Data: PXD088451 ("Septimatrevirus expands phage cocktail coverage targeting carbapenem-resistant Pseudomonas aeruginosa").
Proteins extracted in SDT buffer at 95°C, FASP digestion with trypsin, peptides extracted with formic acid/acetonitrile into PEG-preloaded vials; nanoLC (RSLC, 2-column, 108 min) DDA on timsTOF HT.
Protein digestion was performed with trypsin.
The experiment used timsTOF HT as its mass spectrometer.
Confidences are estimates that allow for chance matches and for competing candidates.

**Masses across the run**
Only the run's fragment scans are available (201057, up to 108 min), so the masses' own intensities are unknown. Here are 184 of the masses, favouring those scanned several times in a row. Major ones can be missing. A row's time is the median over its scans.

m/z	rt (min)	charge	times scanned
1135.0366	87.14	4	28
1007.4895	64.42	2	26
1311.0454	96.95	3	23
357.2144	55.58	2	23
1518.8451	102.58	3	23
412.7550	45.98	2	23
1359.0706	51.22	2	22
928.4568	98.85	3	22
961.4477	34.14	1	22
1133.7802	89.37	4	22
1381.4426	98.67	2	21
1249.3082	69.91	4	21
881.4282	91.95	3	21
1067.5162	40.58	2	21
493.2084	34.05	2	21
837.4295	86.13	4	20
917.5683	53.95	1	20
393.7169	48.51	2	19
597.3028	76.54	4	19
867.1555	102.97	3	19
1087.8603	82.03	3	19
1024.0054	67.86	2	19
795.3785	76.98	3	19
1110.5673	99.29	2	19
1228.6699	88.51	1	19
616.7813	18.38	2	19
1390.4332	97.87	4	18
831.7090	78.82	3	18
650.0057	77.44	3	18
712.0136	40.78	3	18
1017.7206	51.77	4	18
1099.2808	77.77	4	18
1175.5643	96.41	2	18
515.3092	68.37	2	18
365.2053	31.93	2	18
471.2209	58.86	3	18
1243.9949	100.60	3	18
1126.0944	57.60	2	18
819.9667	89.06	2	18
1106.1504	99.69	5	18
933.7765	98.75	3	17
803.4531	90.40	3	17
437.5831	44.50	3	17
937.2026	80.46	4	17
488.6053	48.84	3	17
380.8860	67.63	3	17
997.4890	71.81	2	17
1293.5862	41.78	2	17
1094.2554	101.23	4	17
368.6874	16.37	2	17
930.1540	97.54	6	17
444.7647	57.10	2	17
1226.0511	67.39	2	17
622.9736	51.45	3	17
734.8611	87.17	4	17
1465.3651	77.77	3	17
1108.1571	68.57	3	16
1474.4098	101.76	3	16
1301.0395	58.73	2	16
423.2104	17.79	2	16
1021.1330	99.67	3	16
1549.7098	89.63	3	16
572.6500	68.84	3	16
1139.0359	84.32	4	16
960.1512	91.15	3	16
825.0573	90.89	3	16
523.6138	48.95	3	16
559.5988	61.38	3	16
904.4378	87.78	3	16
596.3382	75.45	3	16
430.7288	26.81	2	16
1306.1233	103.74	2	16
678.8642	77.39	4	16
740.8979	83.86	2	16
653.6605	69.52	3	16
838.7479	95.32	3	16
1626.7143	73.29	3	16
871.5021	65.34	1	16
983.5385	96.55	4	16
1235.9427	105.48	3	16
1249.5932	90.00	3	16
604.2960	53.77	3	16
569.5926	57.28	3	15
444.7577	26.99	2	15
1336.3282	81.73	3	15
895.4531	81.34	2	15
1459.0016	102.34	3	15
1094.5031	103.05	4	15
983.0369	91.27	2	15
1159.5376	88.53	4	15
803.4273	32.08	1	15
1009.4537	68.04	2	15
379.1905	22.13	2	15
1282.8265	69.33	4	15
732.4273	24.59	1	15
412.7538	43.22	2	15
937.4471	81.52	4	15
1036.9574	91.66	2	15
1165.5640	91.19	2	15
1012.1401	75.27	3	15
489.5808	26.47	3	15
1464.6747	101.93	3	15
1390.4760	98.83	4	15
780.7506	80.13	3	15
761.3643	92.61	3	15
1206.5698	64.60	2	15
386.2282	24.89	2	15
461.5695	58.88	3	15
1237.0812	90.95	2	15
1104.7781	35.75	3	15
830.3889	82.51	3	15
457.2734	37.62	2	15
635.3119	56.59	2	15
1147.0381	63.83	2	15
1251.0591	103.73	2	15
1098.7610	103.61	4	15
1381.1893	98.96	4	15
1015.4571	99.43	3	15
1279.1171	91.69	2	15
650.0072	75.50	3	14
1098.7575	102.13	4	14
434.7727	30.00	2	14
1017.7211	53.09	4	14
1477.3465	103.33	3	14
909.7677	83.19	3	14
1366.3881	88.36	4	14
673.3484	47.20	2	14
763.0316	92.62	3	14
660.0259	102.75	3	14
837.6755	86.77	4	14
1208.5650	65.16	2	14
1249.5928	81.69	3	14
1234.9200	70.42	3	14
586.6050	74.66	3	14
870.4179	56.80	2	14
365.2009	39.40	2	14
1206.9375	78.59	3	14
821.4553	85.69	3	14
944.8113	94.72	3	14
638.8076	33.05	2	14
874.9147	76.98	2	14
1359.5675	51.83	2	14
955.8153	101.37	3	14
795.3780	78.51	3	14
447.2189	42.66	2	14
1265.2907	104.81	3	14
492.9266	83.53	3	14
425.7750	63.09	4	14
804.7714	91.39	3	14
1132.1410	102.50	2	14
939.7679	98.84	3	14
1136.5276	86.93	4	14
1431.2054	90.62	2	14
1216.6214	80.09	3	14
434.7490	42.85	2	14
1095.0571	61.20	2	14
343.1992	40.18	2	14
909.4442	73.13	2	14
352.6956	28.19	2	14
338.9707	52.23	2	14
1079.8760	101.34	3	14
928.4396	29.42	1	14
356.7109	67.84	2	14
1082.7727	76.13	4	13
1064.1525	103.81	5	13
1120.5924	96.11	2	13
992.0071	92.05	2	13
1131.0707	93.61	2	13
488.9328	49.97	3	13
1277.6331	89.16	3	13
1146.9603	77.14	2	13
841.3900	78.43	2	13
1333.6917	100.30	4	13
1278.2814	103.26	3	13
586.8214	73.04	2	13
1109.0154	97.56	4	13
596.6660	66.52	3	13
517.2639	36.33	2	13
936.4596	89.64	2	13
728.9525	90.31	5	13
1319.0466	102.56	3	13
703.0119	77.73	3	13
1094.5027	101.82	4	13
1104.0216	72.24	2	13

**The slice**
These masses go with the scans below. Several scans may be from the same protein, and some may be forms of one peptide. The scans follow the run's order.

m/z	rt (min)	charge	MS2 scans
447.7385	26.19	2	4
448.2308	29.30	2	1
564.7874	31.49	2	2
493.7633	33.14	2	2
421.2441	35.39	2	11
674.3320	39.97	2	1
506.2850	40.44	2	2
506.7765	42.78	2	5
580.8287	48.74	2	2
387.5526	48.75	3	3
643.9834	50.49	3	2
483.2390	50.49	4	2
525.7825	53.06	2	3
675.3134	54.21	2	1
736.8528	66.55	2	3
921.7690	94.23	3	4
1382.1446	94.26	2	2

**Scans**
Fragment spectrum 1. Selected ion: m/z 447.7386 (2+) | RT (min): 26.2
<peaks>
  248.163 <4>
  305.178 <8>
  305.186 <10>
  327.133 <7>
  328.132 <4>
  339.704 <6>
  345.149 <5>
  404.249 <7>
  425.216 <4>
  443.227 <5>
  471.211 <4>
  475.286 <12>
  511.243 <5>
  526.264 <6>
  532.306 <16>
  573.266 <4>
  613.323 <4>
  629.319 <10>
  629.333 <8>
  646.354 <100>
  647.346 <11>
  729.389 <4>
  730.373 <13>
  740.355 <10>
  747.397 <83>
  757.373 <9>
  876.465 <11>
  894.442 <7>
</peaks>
Top hit: FTNGAVTGK
P(correct): 0.99
Assigned peaks:
| m/z | ion |
|---|---|
| 305.178 | y3 |
| 404.249 | y4 |
| 475.286 | y5 |
| 532.306 | y6 |
| 573.266 | b6-NH3 |
| 629.319 | y7-NH3 |
| 646.354 | y7 |
| 729.389 | y8-H2O |
| 730.373 | y8-NH3 |
| 747.397 | y8 |

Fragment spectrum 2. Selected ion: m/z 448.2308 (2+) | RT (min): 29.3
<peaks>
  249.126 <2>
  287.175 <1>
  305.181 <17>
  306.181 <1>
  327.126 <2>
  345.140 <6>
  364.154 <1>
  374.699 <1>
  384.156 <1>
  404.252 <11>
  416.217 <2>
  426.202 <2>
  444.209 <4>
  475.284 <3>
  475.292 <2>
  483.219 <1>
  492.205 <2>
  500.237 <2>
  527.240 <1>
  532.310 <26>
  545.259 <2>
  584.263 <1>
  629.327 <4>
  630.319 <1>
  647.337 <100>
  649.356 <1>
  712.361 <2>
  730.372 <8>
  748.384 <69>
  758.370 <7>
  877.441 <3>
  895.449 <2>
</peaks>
Against scan 1, the neutral mass is about 0.98 Da heavier. Shared peaks include scan 1's y3, y4, y5 and y6. Moved by the same mass: scan 1's y7 to 647.337, y8 to 748.384.
Top hit: FTN[+0.9840]GAVTGK
P(correct): 0.99
Assigned peaks:
| m/z | ion |
|---|---|
| 249.126 | b2 |
| 287.175 | y3-H2O |
| 305.181 | y3 |
| 345.140 | internal-TN[+0.9840]GA |
| 364.154 | b3 |
| 374.699 | y8++ |
| 404.252 | y4 |
| 475.284 | y5 |
| 492.205 | b5 |
| 532.310 | y6 |
| 629.327 | y7-H2O |
| 630.319 | y7-NH3 |
| 647.337 | y7 |
| 730.372 | y8-H2O |
| 748.384 | y8 |
| 895.449 | precursor |

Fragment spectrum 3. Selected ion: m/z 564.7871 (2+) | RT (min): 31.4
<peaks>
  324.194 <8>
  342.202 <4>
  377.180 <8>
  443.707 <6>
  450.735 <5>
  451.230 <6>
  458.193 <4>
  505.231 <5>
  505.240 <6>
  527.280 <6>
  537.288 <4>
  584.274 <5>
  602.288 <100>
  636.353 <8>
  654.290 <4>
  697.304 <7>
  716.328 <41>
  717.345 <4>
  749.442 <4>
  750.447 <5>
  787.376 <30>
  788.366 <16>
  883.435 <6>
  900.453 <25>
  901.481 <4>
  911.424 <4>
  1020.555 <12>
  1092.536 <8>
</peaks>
Top hit: EVLANPQSDR
P(correct): 0.99
Assigned peaks:
| m/z | ion |
|---|---|
| 324.194 | b3-H2O |
| 342.202 | b3 |
| 377.180 | y3 |
| 450.735 | y8++ |
| 505.240 | y4 |
| 527.280 | b5 |
| 584.274 | y5-H2O |
| 602.288 | y5 |
| 716.328 | y6 |
| 787.376 | y7 |
| 883.435 | y8-NH3 |
| 900.453 | y8 |

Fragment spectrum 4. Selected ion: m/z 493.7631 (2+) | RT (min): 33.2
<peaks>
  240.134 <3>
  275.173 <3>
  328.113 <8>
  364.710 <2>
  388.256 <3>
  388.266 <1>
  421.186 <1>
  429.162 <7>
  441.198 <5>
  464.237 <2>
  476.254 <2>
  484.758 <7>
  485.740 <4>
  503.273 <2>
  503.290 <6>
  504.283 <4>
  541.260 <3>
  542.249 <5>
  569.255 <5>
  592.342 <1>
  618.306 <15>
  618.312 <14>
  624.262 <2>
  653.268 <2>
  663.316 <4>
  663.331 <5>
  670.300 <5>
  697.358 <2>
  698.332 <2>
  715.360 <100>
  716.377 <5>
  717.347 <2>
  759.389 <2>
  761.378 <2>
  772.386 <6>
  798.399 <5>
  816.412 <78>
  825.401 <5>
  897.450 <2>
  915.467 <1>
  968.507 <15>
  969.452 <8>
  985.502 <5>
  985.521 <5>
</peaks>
Top hit: AVTPDDIQK
P(correct): 0.99
Assigned peaks:
| m/z | ion |
|---|---|
| 275.173 | y2 |
| 328.113 | internal-PDD |
| 388.256 | y3 |
| 429.162 | internal-TPDD |
| 441.198 | internal-PDDI |
| 484.758 | precursor-H2O++ |
| 503.290 | y4 |
| 569.255 | internal-PDDIQ |
| 618.312 | y5 |
| 697.358 | y6-H2O |
| 698.332 | y6-NH3 |
| 715.360 | y6 |
| 798.399 | y7-H2O |
| 816.412 | y7 |
| 915.467 | y8 |

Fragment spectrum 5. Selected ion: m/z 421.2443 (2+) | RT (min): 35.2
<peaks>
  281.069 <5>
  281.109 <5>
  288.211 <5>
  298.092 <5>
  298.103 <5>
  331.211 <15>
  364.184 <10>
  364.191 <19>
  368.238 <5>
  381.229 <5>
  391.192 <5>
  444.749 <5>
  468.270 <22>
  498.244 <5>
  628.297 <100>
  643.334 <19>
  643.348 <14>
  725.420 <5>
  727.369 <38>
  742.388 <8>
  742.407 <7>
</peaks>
Top hit: no reliable match

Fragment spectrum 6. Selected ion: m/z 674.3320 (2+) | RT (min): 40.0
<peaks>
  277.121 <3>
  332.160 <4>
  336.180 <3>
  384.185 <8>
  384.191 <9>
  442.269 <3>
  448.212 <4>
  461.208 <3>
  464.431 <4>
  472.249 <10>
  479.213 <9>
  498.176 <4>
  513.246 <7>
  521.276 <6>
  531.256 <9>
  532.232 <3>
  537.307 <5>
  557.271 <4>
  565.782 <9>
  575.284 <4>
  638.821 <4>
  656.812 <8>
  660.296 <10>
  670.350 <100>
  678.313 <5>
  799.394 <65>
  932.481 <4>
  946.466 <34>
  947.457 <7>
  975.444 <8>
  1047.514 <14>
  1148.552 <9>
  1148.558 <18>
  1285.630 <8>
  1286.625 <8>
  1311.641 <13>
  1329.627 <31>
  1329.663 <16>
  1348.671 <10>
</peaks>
Top hit: AQTTFEPTPAER
P(correct): 0.99
Assigned peaks:
| m/z | ion |
|---|---|
| 277.121 | internal-FE |
| 384.185 | b4-H2O |
| 472.249 | y4 |
| 479.213 | internal-TTFE |
| 531.256 | b5-H2O |
| 532.232 | b5-NH3 |
| 565.782 | y10-H2O++ |
| 638.821 | y11++ |
| 660.296 | b6-H2O |
| 670.350 | y6 |
| 678.313 | b6 |
| 799.394 | y7 |
| 946.466 | y8 |
| 1047.514 | y9 |
| 1148.558 | y10 |

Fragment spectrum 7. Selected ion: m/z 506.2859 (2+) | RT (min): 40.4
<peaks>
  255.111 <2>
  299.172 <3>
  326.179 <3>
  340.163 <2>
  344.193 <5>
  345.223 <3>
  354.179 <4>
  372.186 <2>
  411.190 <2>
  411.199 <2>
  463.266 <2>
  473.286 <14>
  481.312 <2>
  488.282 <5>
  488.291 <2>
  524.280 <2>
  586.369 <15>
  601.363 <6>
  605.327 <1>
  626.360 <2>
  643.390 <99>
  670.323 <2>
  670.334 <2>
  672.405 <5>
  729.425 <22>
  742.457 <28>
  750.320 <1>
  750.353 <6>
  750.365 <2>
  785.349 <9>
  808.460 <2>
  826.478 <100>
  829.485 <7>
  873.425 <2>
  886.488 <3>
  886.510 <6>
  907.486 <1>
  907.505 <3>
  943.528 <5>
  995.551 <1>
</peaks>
Top hit: NAPGALGLNGK
P(correct): 0.99
Assigned peaks:
| m/z | ion |
|---|---|
| 299.172 | internal-GALG |
| 340.163 | b4 |
| 411.199 | b5 |
| 488.282 | y5 |
| 524.280 | b6 |
| 601.363 | y6 |
| 672.405 | y7 |
| 729.425 | y8 |
| 826.478 | y9 |

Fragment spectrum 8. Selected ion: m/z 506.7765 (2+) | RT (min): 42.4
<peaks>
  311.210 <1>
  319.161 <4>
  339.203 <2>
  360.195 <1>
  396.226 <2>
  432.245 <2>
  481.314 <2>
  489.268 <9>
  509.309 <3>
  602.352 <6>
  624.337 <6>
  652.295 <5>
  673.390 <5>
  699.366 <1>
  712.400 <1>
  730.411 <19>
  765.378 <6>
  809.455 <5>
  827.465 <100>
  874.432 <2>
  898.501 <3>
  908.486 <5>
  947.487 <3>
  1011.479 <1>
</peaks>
Against scan 7, the neutral mass is about 0.98 Da heavier. Shifted by that mass: that scan's y5 to 489.268, y6 to 602.352, y7 to 673.390, y8 to 730.411, y9 to 827.465.
Top hit: NAPGALGLN[+0.9840]GK
P(correct): 0.95
Assigned peaks:
| m/z | ion |
|---|---|
| 319.161 | y3 |
| 339.203 | internal-PGAL |
| 396.226 | internal-PGALG |
| 432.245 | y4 |
| 489.268 | y5 |
| 509.309 | internal-PGALGL |
| 602.352 | y6 |
| 673.390 | y7 |
| 730.411 | y8 |
| 827.465 | y9 |
| 898.501 | y10 |

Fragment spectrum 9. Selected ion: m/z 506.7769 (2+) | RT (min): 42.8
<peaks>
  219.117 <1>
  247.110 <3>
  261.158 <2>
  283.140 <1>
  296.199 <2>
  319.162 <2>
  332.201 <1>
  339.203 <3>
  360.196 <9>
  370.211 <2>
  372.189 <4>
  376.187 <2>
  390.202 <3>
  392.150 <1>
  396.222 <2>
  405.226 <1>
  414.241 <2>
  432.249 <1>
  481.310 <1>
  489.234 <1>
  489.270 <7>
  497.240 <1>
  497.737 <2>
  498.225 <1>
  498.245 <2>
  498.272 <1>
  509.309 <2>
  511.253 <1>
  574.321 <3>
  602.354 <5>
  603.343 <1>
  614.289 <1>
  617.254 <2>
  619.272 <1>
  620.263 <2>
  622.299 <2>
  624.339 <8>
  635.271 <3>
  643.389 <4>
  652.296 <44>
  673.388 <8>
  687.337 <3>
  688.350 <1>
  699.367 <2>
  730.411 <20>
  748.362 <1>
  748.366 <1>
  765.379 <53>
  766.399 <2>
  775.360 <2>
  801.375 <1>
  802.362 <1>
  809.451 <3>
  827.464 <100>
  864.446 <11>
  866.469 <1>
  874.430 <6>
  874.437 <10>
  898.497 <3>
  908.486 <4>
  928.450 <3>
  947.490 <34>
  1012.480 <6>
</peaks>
Same precursor as scan 8 and at about the same time. Shared peaks include that scan's y3, y4, y5, y6, y7, y8, y9 and y10.
Top hit: NAPGALGLN[+0.9840]GK
P(correct): 0.95
Assigned peaks:
| m/z | ion |
|---|---|
| 283.140 | b3 |
| 319.162 | y3 |
| 339.203 | internal-PGAL |
| 396.222 | internal-PGALG |
| 414.241 | y9++ |
| 432.249 | y4 |
| 489.270 | y5 |
| 509.309 | internal-PGALGL |
| 602.354 | y6 |
| 673.388 | y7 |
| 730.411 | y8 |
| 827.464 | y9 |
| 898.497 | y10 |

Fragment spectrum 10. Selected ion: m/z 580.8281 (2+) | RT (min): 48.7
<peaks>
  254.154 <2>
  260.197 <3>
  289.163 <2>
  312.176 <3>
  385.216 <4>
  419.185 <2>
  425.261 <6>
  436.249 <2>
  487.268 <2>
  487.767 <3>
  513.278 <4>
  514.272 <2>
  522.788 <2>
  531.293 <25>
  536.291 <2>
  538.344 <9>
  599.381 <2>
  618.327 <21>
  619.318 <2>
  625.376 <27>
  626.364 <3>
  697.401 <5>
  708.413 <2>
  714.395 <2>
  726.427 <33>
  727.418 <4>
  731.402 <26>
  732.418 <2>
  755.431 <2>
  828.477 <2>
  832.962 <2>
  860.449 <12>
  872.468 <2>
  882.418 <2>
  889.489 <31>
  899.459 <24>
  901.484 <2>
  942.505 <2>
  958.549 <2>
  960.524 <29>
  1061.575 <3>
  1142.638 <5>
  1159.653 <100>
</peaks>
Top hit: VTAYTSILHR
P(correct): 0.99
Assigned peaks:
| m/z | ion |
|---|---|
| 312.176 | y2 |
| 425.261 | y3 |
| 531.293 | y9++ |
| 538.344 | y4 |
| 625.376 | y5 |
| 708.413 | y6-H2O |
| 726.427 | y6 |
| 872.468 | y7-NH3 |
| 889.489 | y7 |
| 942.505 | y8-H2O |
| 960.524 | y8 |
| 1061.575 | y9 |

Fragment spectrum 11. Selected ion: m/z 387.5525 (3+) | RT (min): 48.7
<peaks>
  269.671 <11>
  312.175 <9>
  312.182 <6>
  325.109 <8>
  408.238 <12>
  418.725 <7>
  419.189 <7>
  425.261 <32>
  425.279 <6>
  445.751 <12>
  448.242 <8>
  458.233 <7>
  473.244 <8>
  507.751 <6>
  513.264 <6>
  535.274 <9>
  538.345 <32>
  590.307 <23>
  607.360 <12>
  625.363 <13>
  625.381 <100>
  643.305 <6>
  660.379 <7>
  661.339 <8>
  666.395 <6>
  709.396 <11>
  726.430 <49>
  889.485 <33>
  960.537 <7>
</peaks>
Same neutral mass as scan 10, at another charge and at about the same time. Recurring here: that scan's y2, y3, y4, y5, y6, y7 and y8.
Top hit: VTAYTSILHR
P(correct): 0.99
Assigned peaks:
| m/z | ion |
|---|---|
| 312.175 | y2 |
| 408.238 | y3-NH3 |
| 425.261 | y3 |
| 538.345 | y4 |
| 607.360 | y5-H2O |
| 625.381 | y5 |
| 709.396 | y6-NH3 |
| 726.430 | y6 |
| 889.485 | y7 |
| 960.537 | y8 |

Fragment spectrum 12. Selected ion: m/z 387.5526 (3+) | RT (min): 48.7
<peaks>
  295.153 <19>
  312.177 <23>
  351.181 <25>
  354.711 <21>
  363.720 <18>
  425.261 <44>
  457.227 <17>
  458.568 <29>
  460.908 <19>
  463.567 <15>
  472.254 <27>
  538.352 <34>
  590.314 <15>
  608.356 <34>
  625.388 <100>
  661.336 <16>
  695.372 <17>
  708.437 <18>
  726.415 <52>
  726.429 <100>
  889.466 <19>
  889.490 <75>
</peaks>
Same precursor as scan 11 and at about the same time. Shared peaks include that scan's y2, y3, y4, y5, y6 and y7.
Top hit: VTAYTSILHR
P(correct): 0.99
Assigned peaks:
| m/z | ion |
|---|---|
| 295.153 | y2-NH3 |
| 312.177 | y2 |
| 354.711 | y6-H2O++ |
| 363.720 | y6++ |
| 425.261 | y3 |
| 472.254 | y8-NH3++ |
| 538.352 | y4 |
| 608.356 | y5-NH3 |
| 625.388 | y5 |
| 726.429 | y6 |
| 889.490 | y7 |

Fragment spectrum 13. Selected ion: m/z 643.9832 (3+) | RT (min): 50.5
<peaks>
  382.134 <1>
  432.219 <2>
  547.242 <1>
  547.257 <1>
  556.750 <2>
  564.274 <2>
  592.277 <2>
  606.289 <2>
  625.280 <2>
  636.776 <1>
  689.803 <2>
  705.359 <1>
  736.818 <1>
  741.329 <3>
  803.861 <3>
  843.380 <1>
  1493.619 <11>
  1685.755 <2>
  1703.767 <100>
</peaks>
Top hit: LLPIDEHIEEGHDAEGR
P(correct): 0.99
Assigned peaks:
| m/z | ion |
|---|---|
| 382.134 | internal-DEH |
| 432.219 | y4 |
| 547.242 | y5 |
| 556.750 | y10++ |
| 606.289 | y16+++ |
| 625.280 | y11++ |
| 689.803 | y12++ |
| 705.359 | internal-PIDEHI |
| 741.329 | y7 |
| 803.861 | y14++ |
| 843.380 | y15-H2O++ |
| 1493.619 | y13 |
| 1685.755 | y15-H2O |
| 1703.767 | y15 |

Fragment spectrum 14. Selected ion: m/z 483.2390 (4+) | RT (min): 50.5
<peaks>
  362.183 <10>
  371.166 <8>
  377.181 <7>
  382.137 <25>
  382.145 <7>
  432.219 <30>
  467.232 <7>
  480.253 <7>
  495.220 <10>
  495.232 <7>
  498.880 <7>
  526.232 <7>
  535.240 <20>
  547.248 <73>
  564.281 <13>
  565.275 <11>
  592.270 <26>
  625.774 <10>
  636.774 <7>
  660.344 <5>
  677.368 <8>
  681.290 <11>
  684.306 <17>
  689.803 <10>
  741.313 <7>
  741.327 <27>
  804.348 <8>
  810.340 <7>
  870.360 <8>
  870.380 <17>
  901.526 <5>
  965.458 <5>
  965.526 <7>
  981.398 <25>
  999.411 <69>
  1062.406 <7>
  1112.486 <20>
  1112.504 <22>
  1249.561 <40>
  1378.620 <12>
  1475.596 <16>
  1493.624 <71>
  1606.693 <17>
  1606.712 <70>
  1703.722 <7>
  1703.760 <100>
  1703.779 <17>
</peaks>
The same neutral mass as scan 13, at another charge and at about the same time. Shared peaks include that scan's y4, y5, y7, y12++, y13 and y15.
Top hit: LLPIDEHIEEGHDAEGR
P(correct): 0.99
Assigned peaks:
| m/z | ion |
|---|---|
| 371.166 | y7++ |
| 382.137 | internal-DEH |
| 432.219 | y4 |
| 495.220 | internal-IDEH |
| 547.248 | y5 |
| 592.270 | internal-PIDEH |
| 681.290 | y12-NH3++ |
| 684.306 | y6 |
| 689.803 | y12++ |
| 741.327 | y7 |
| 870.380 | y8 |
| 981.398 | y9-H2O |
| 999.411 | y9 |
| 1112.504 | y10 |
| 1249.561 | y11 |
| 1493.624 | y13 |
| 1606.712 | y14 |
| 1703.760 | y15 |

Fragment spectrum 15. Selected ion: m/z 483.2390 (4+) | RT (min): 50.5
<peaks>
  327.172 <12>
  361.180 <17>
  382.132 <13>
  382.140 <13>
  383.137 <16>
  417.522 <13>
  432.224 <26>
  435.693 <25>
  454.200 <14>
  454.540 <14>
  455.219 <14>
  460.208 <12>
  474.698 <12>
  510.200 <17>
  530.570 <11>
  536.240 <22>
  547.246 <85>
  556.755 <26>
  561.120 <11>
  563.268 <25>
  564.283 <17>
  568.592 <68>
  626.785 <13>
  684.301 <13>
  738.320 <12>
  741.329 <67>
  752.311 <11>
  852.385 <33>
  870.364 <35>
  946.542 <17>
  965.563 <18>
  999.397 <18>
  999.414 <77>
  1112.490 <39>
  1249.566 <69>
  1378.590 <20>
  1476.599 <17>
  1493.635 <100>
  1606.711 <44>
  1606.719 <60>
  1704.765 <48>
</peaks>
The same precursor as scan 14 and at about the same time. Recurring here: scan 14's y6, y7, y8, y9, y10, y11, y13 and y14.
Top hit: LLPIDEHIEEGHDAEGR
P(correct): 0.99
Assigned peaks:
| m/z | ion |
|---|---|
| 361.180 | y3 |
| 432.224 | y4 |
| 435.693 | y8++ |
| 460.208 | y12+++ |
| 536.240 | y14+++ |
| 547.246 | y5 |
| 556.755 | y10++ |
| 568.592 | y15+++ |
| 684.301 | y6 |
| 738.320 | y13-H2O++ |
| 741.329 | y7 |
| 852.385 | y15++ |
| 870.364 | y8 |
| 999.414 | y9 |
| 1112.490 | y10 |
| 1249.566 | y11 |
| 1378.590 | y12 |
| 1476.599 | y13-NH3 |
| 1493.635 | y13 |
| 1606.711 | y14 |

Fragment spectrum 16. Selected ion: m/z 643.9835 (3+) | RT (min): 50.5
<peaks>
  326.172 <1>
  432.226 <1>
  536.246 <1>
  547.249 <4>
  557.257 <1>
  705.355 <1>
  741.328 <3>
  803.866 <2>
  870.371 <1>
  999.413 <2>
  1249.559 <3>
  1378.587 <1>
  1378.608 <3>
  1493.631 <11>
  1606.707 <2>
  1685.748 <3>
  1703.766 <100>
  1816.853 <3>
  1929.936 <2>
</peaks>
Same precursor as scan 13 and at about the same time. Recurring here: that scan's y4, y5, y7, y13, y14++ and y15.
Top hit: LLPIDEHIEEGHDAEGR
P(correct): 0.99
Assigned peaks:
| m/z | ion |
|---|---|
| 326.172 | internal-PID |
| 432.226 | y4 |
| 536.246 | y14+++ |
| 547.249 | y5 |
| 705.355 | internal-PIDEHI |
| 741.328 | y7 |
| 803.866 | y14++ |
| 870.371 | y8 |
| 999.413 | y9 |
| 1249.559 | y11 |
| 1378.608 | y12 |
| 1493.631 | y13 |
| 1606.707 | y14 |
| 1685.748 | y15-H2O |
| 1703.766 | y15 |
| 1816.853 | y16 |
| 1929.936 | precursor |

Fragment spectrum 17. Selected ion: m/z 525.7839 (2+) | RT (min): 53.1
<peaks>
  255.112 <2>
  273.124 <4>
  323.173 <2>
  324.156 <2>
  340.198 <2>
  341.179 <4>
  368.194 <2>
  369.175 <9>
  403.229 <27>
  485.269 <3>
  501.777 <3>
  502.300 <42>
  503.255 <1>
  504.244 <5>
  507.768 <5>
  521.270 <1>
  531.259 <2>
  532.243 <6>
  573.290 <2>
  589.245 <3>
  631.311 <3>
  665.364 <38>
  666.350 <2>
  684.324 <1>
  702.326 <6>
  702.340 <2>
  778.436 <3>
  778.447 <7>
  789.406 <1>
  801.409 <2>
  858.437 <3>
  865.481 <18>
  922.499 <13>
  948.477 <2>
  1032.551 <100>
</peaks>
Top hit: QGSLYVLDR
P(correct): 0.99
Assigned peaks:
| m/z | ion |
|---|---|
| 255.112 | b3-H2O |
| 273.124 | b3 |
| 368.194 | b4-H2O |
| 369.175 | b4-NH3 |
| 403.229 | y3 |
| 485.269 | y4-NH3 |
| 502.300 | y4 |
| 531.259 | b5-H2O |
| 532.243 | b5-NH3 |
| 631.311 | b6-NH3 |
| 665.364 | y5 |
| 778.447 | y6 |
| 858.437 | b8-H2O |
| 865.481 | y7 |
| 922.499 | y8 |

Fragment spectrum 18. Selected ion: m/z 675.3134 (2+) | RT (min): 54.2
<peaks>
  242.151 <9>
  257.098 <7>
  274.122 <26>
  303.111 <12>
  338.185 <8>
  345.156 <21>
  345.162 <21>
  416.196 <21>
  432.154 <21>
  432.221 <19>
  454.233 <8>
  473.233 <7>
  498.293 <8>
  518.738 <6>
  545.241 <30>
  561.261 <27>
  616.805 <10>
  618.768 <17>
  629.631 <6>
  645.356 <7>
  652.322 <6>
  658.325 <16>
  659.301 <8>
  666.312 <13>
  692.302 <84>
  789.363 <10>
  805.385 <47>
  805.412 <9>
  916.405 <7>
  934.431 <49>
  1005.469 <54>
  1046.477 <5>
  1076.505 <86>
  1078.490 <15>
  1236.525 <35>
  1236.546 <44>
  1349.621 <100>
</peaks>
Top hit: LC[+57.0215]AAEIMEQER
P(correct): 0.99
Assigned peaks:
| m/z | ion |
|---|---|
| 274.122 | b2 |
| 303.111 | internal-C[+57.0215]AA |
| 345.162 | b3 |
| 416.196 | b4 |
| 432.154 | internal-C[+57.0215]AAE |
| 432.221 | y3 |
| 545.241 | b5 |
| 561.261 | y4 |
| 618.768 | y10++ |
| 658.325 | b6 |
| 666.312 | precursor-H2O++ |
| 692.302 | y5 |
| 789.363 | b7 |
| 805.385 | y6 |
| 916.405 | y7-H2O |
| 934.431 | y7 |
| 1005.469 | y8 |
| 1046.477 | b9 |
| 1076.505 | y9 |
| 1236.525 | y10 |
| 1349.621 | precursor |

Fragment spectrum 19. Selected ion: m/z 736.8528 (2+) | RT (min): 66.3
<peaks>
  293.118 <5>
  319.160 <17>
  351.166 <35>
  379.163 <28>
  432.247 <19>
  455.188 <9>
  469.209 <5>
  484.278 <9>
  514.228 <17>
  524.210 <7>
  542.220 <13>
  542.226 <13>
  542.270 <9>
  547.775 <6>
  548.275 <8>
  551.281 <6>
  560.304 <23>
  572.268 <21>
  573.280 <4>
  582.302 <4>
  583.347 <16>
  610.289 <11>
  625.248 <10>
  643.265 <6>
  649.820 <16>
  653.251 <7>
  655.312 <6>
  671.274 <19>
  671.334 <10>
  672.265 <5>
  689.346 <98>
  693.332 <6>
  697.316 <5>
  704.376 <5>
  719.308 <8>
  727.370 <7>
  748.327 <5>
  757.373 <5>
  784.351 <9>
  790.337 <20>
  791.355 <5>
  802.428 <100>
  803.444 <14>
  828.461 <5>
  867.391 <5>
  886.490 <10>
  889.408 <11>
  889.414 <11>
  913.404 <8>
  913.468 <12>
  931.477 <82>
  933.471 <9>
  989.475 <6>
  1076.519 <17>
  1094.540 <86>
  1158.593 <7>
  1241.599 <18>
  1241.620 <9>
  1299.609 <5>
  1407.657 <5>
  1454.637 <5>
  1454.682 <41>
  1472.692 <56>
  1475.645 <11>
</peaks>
Top hit: SSGFYELEQLDGK
P(correct): 0.99
Assigned peaks:
| m/z | ion |
|---|---|
| 319.160 | y3 |
| 351.166 | a4 |
| 379.163 | b4 |
| 432.247 | y4 |
| 484.278 | internal-LEQL |
| 514.228 | a5 |
| 524.210 | b5-H2O |
| 542.226 | b5 |
| 547.775 | y9++ |
| 548.275 | y9++ isotope |
| 560.304 | y5 |
| 649.820 | y11++ |
| 653.251 | b6-H2O |
| 671.274 | b6 |
| 671.334 | y6-H2O |
| 689.346 | y6 |
| 693.332 | y12++ |
| 784.351 | b7 |
| 802.428 | y7 |
| 913.404 | b8 |
| 913.468 | y8-H2O |
| 931.477 | y8 |
| 1076.519 | y9-H2O |
| 1094.540 | y9 |
| 1241.599 | y10 |
| 1472.692 | precursor |

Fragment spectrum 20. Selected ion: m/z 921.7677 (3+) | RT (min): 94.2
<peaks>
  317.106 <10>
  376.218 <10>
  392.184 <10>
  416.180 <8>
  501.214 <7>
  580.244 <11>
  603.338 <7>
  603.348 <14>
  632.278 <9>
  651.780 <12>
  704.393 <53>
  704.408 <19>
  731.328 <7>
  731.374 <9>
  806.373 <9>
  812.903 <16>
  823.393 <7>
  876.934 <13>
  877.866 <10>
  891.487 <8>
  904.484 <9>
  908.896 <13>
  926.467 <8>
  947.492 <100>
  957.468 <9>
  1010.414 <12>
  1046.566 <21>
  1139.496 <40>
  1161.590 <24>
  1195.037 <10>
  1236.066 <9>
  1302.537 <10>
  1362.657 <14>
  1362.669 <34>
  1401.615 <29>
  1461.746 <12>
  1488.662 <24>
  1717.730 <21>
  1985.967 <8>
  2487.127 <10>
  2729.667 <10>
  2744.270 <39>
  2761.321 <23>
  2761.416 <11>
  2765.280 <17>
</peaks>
Top hit: YIDFDDELQYVSNDVGWTNLGATK
P(correct): 0.99
Assigned peaks:
| m/z | ion |
|---|---|
| 376.218 | y4 |
| 392.184 | b3 |
| 416.180 | internal-VSND |
| 603.348 | y6 |
| 704.393 | y7 |
| 731.374 | y14++ |
| 812.903 | y15++ |
| 876.934 | y16++ |
| 947.492 | y9 |
| 1046.566 | y10 |
| 1139.496 | b9 |
| 1161.590 | y11 |
| 1302.537 | b10 |
| 1362.669 | y13 |
| 1401.615 | b11 |
| 1461.746 | y14 |
| 1488.662 | b12 |
| 1717.730 | b14 |
| 2487.127 | y22 |

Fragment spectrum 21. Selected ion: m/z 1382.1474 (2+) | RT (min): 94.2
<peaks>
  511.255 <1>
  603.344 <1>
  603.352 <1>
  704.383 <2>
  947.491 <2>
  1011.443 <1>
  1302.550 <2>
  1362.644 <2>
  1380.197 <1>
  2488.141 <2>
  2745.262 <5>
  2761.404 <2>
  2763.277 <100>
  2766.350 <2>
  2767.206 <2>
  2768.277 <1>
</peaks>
Same neutral mass as scan 20, at another charge and at about the same time. Shared peaks include that scan's b10, y6, y7, y9 and y13.
Top hit: YIDFDDELQYVSNDVGWTNLGATK
P(correct): 0.90
Assigned peaks:
| m/z | ion |
|---|---|
| 603.344 | y6 |
| 704.383 | y7 |
| 947.491 | y9 |
| 1011.443 | b8 |
| 1302.550 | b10 |
| 1362.644 | y13 |
| 2763.277 | precursor |

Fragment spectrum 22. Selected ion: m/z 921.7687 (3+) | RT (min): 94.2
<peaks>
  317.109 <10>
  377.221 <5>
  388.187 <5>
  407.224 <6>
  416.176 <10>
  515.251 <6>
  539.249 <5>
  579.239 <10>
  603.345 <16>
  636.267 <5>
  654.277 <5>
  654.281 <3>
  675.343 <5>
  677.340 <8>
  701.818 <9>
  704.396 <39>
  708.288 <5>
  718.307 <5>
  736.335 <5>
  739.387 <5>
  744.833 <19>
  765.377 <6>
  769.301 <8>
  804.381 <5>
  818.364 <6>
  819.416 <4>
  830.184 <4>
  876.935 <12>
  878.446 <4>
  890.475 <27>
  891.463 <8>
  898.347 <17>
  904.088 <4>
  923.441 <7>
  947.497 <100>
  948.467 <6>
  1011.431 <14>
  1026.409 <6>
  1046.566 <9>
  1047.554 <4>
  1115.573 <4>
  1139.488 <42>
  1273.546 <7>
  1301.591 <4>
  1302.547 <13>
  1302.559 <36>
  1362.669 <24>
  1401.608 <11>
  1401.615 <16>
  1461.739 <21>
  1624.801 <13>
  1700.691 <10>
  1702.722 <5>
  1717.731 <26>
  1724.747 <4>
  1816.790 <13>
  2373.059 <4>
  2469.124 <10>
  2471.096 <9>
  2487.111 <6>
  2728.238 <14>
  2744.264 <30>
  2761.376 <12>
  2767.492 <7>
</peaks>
The same precursor as scan 20 and at about the same time. Recurring here: that scan's y6, y7, y9, y10, y13, y14, y16++ and y22.
Top hit: YIDFDDELQYVSNDVGWTNLGATK
P(correct): 0.99
Assigned peaks:
| m/z | ion |
|---|---|
| 317.109 | internal-SND |
| 416.176 | internal-VSND |
| 539.249 | b4 |
| 603.345 | y6 |
| 636.267 | b5-H2O |
| 654.277 | b5 |
| 704.396 | y7 |
| 769.301 | b6 |
| 804.381 | y15-NH3++ |
| 876.935 | y16++ |
| 890.475 | y8 |
| 898.347 | b7 |
| 947.497 | y9 |
| 1011.431 | b8 |
| 1046.566 | y10 |
| 1139.488 | b9 |
| 1302.547 | b10 |
| 1362.669 | y13 |
| 1401.615 | b11 |
| 1461.739 | y14 |
| 1624.801 | y15 |
| 1700.691 | b14-NH3 |
| 1717.731 | b14 |
| 1816.790 | b15 |
| 2469.124 | y22-H2O |
| 2487.111 | y22 |

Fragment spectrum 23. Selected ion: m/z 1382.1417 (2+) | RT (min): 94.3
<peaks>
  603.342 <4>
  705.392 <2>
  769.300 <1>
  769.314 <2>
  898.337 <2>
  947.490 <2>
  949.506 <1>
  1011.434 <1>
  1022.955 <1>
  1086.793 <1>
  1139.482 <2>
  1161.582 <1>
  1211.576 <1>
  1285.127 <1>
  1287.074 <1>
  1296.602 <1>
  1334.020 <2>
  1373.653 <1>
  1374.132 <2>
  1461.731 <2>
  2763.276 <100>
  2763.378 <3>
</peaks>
Same precursor as scan 21 and at about the same time. Shared peaks include scan 21's b8, y6 and y9.
Top hit: YIDFDDELQYVSNDVGWTNLGATK
P(correct): 0.90
Assigned peaks:
| m/z | ion |
|---|---|
| 603.342 | y6 |
| 769.300 | b6 |
| 898.337 | b7 |
| 947.490 | y9 |
| 1011.434 | b8 |
| 1139.482 | b9 |
| 1161.582 | y11 |
| 1461.731 | y14 |
| 2763.276 | precursor |

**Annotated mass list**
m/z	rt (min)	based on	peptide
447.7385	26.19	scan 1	FTNGAVTGK
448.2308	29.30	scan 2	FTN[+0.9840]GAVTGK
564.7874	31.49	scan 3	EVLANPQSDR
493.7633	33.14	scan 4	AVTPDDIQK
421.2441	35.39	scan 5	not assigned
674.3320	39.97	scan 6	AQTTFEPTPAER
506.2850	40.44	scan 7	NAPGALGLNGK
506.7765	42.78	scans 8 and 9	NAPGALGLN[+0.9840]GK
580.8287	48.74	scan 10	VTAYTSILHR
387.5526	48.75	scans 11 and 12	VTAYTSILHR
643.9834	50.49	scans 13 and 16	LLPIDEHIEEGHDAEGR
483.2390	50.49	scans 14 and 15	LLPIDEHIEEGHDAEGR
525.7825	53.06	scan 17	QGSLYVLDR
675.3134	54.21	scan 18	LC[+57.0215]AAEIMEQER
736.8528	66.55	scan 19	SSGFYELEQLDGK
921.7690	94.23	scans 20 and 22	YIDFDDELQYVSNDVGWTNLGATK
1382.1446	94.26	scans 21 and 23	YIDFDDELQYVSNDVGWTNLGATK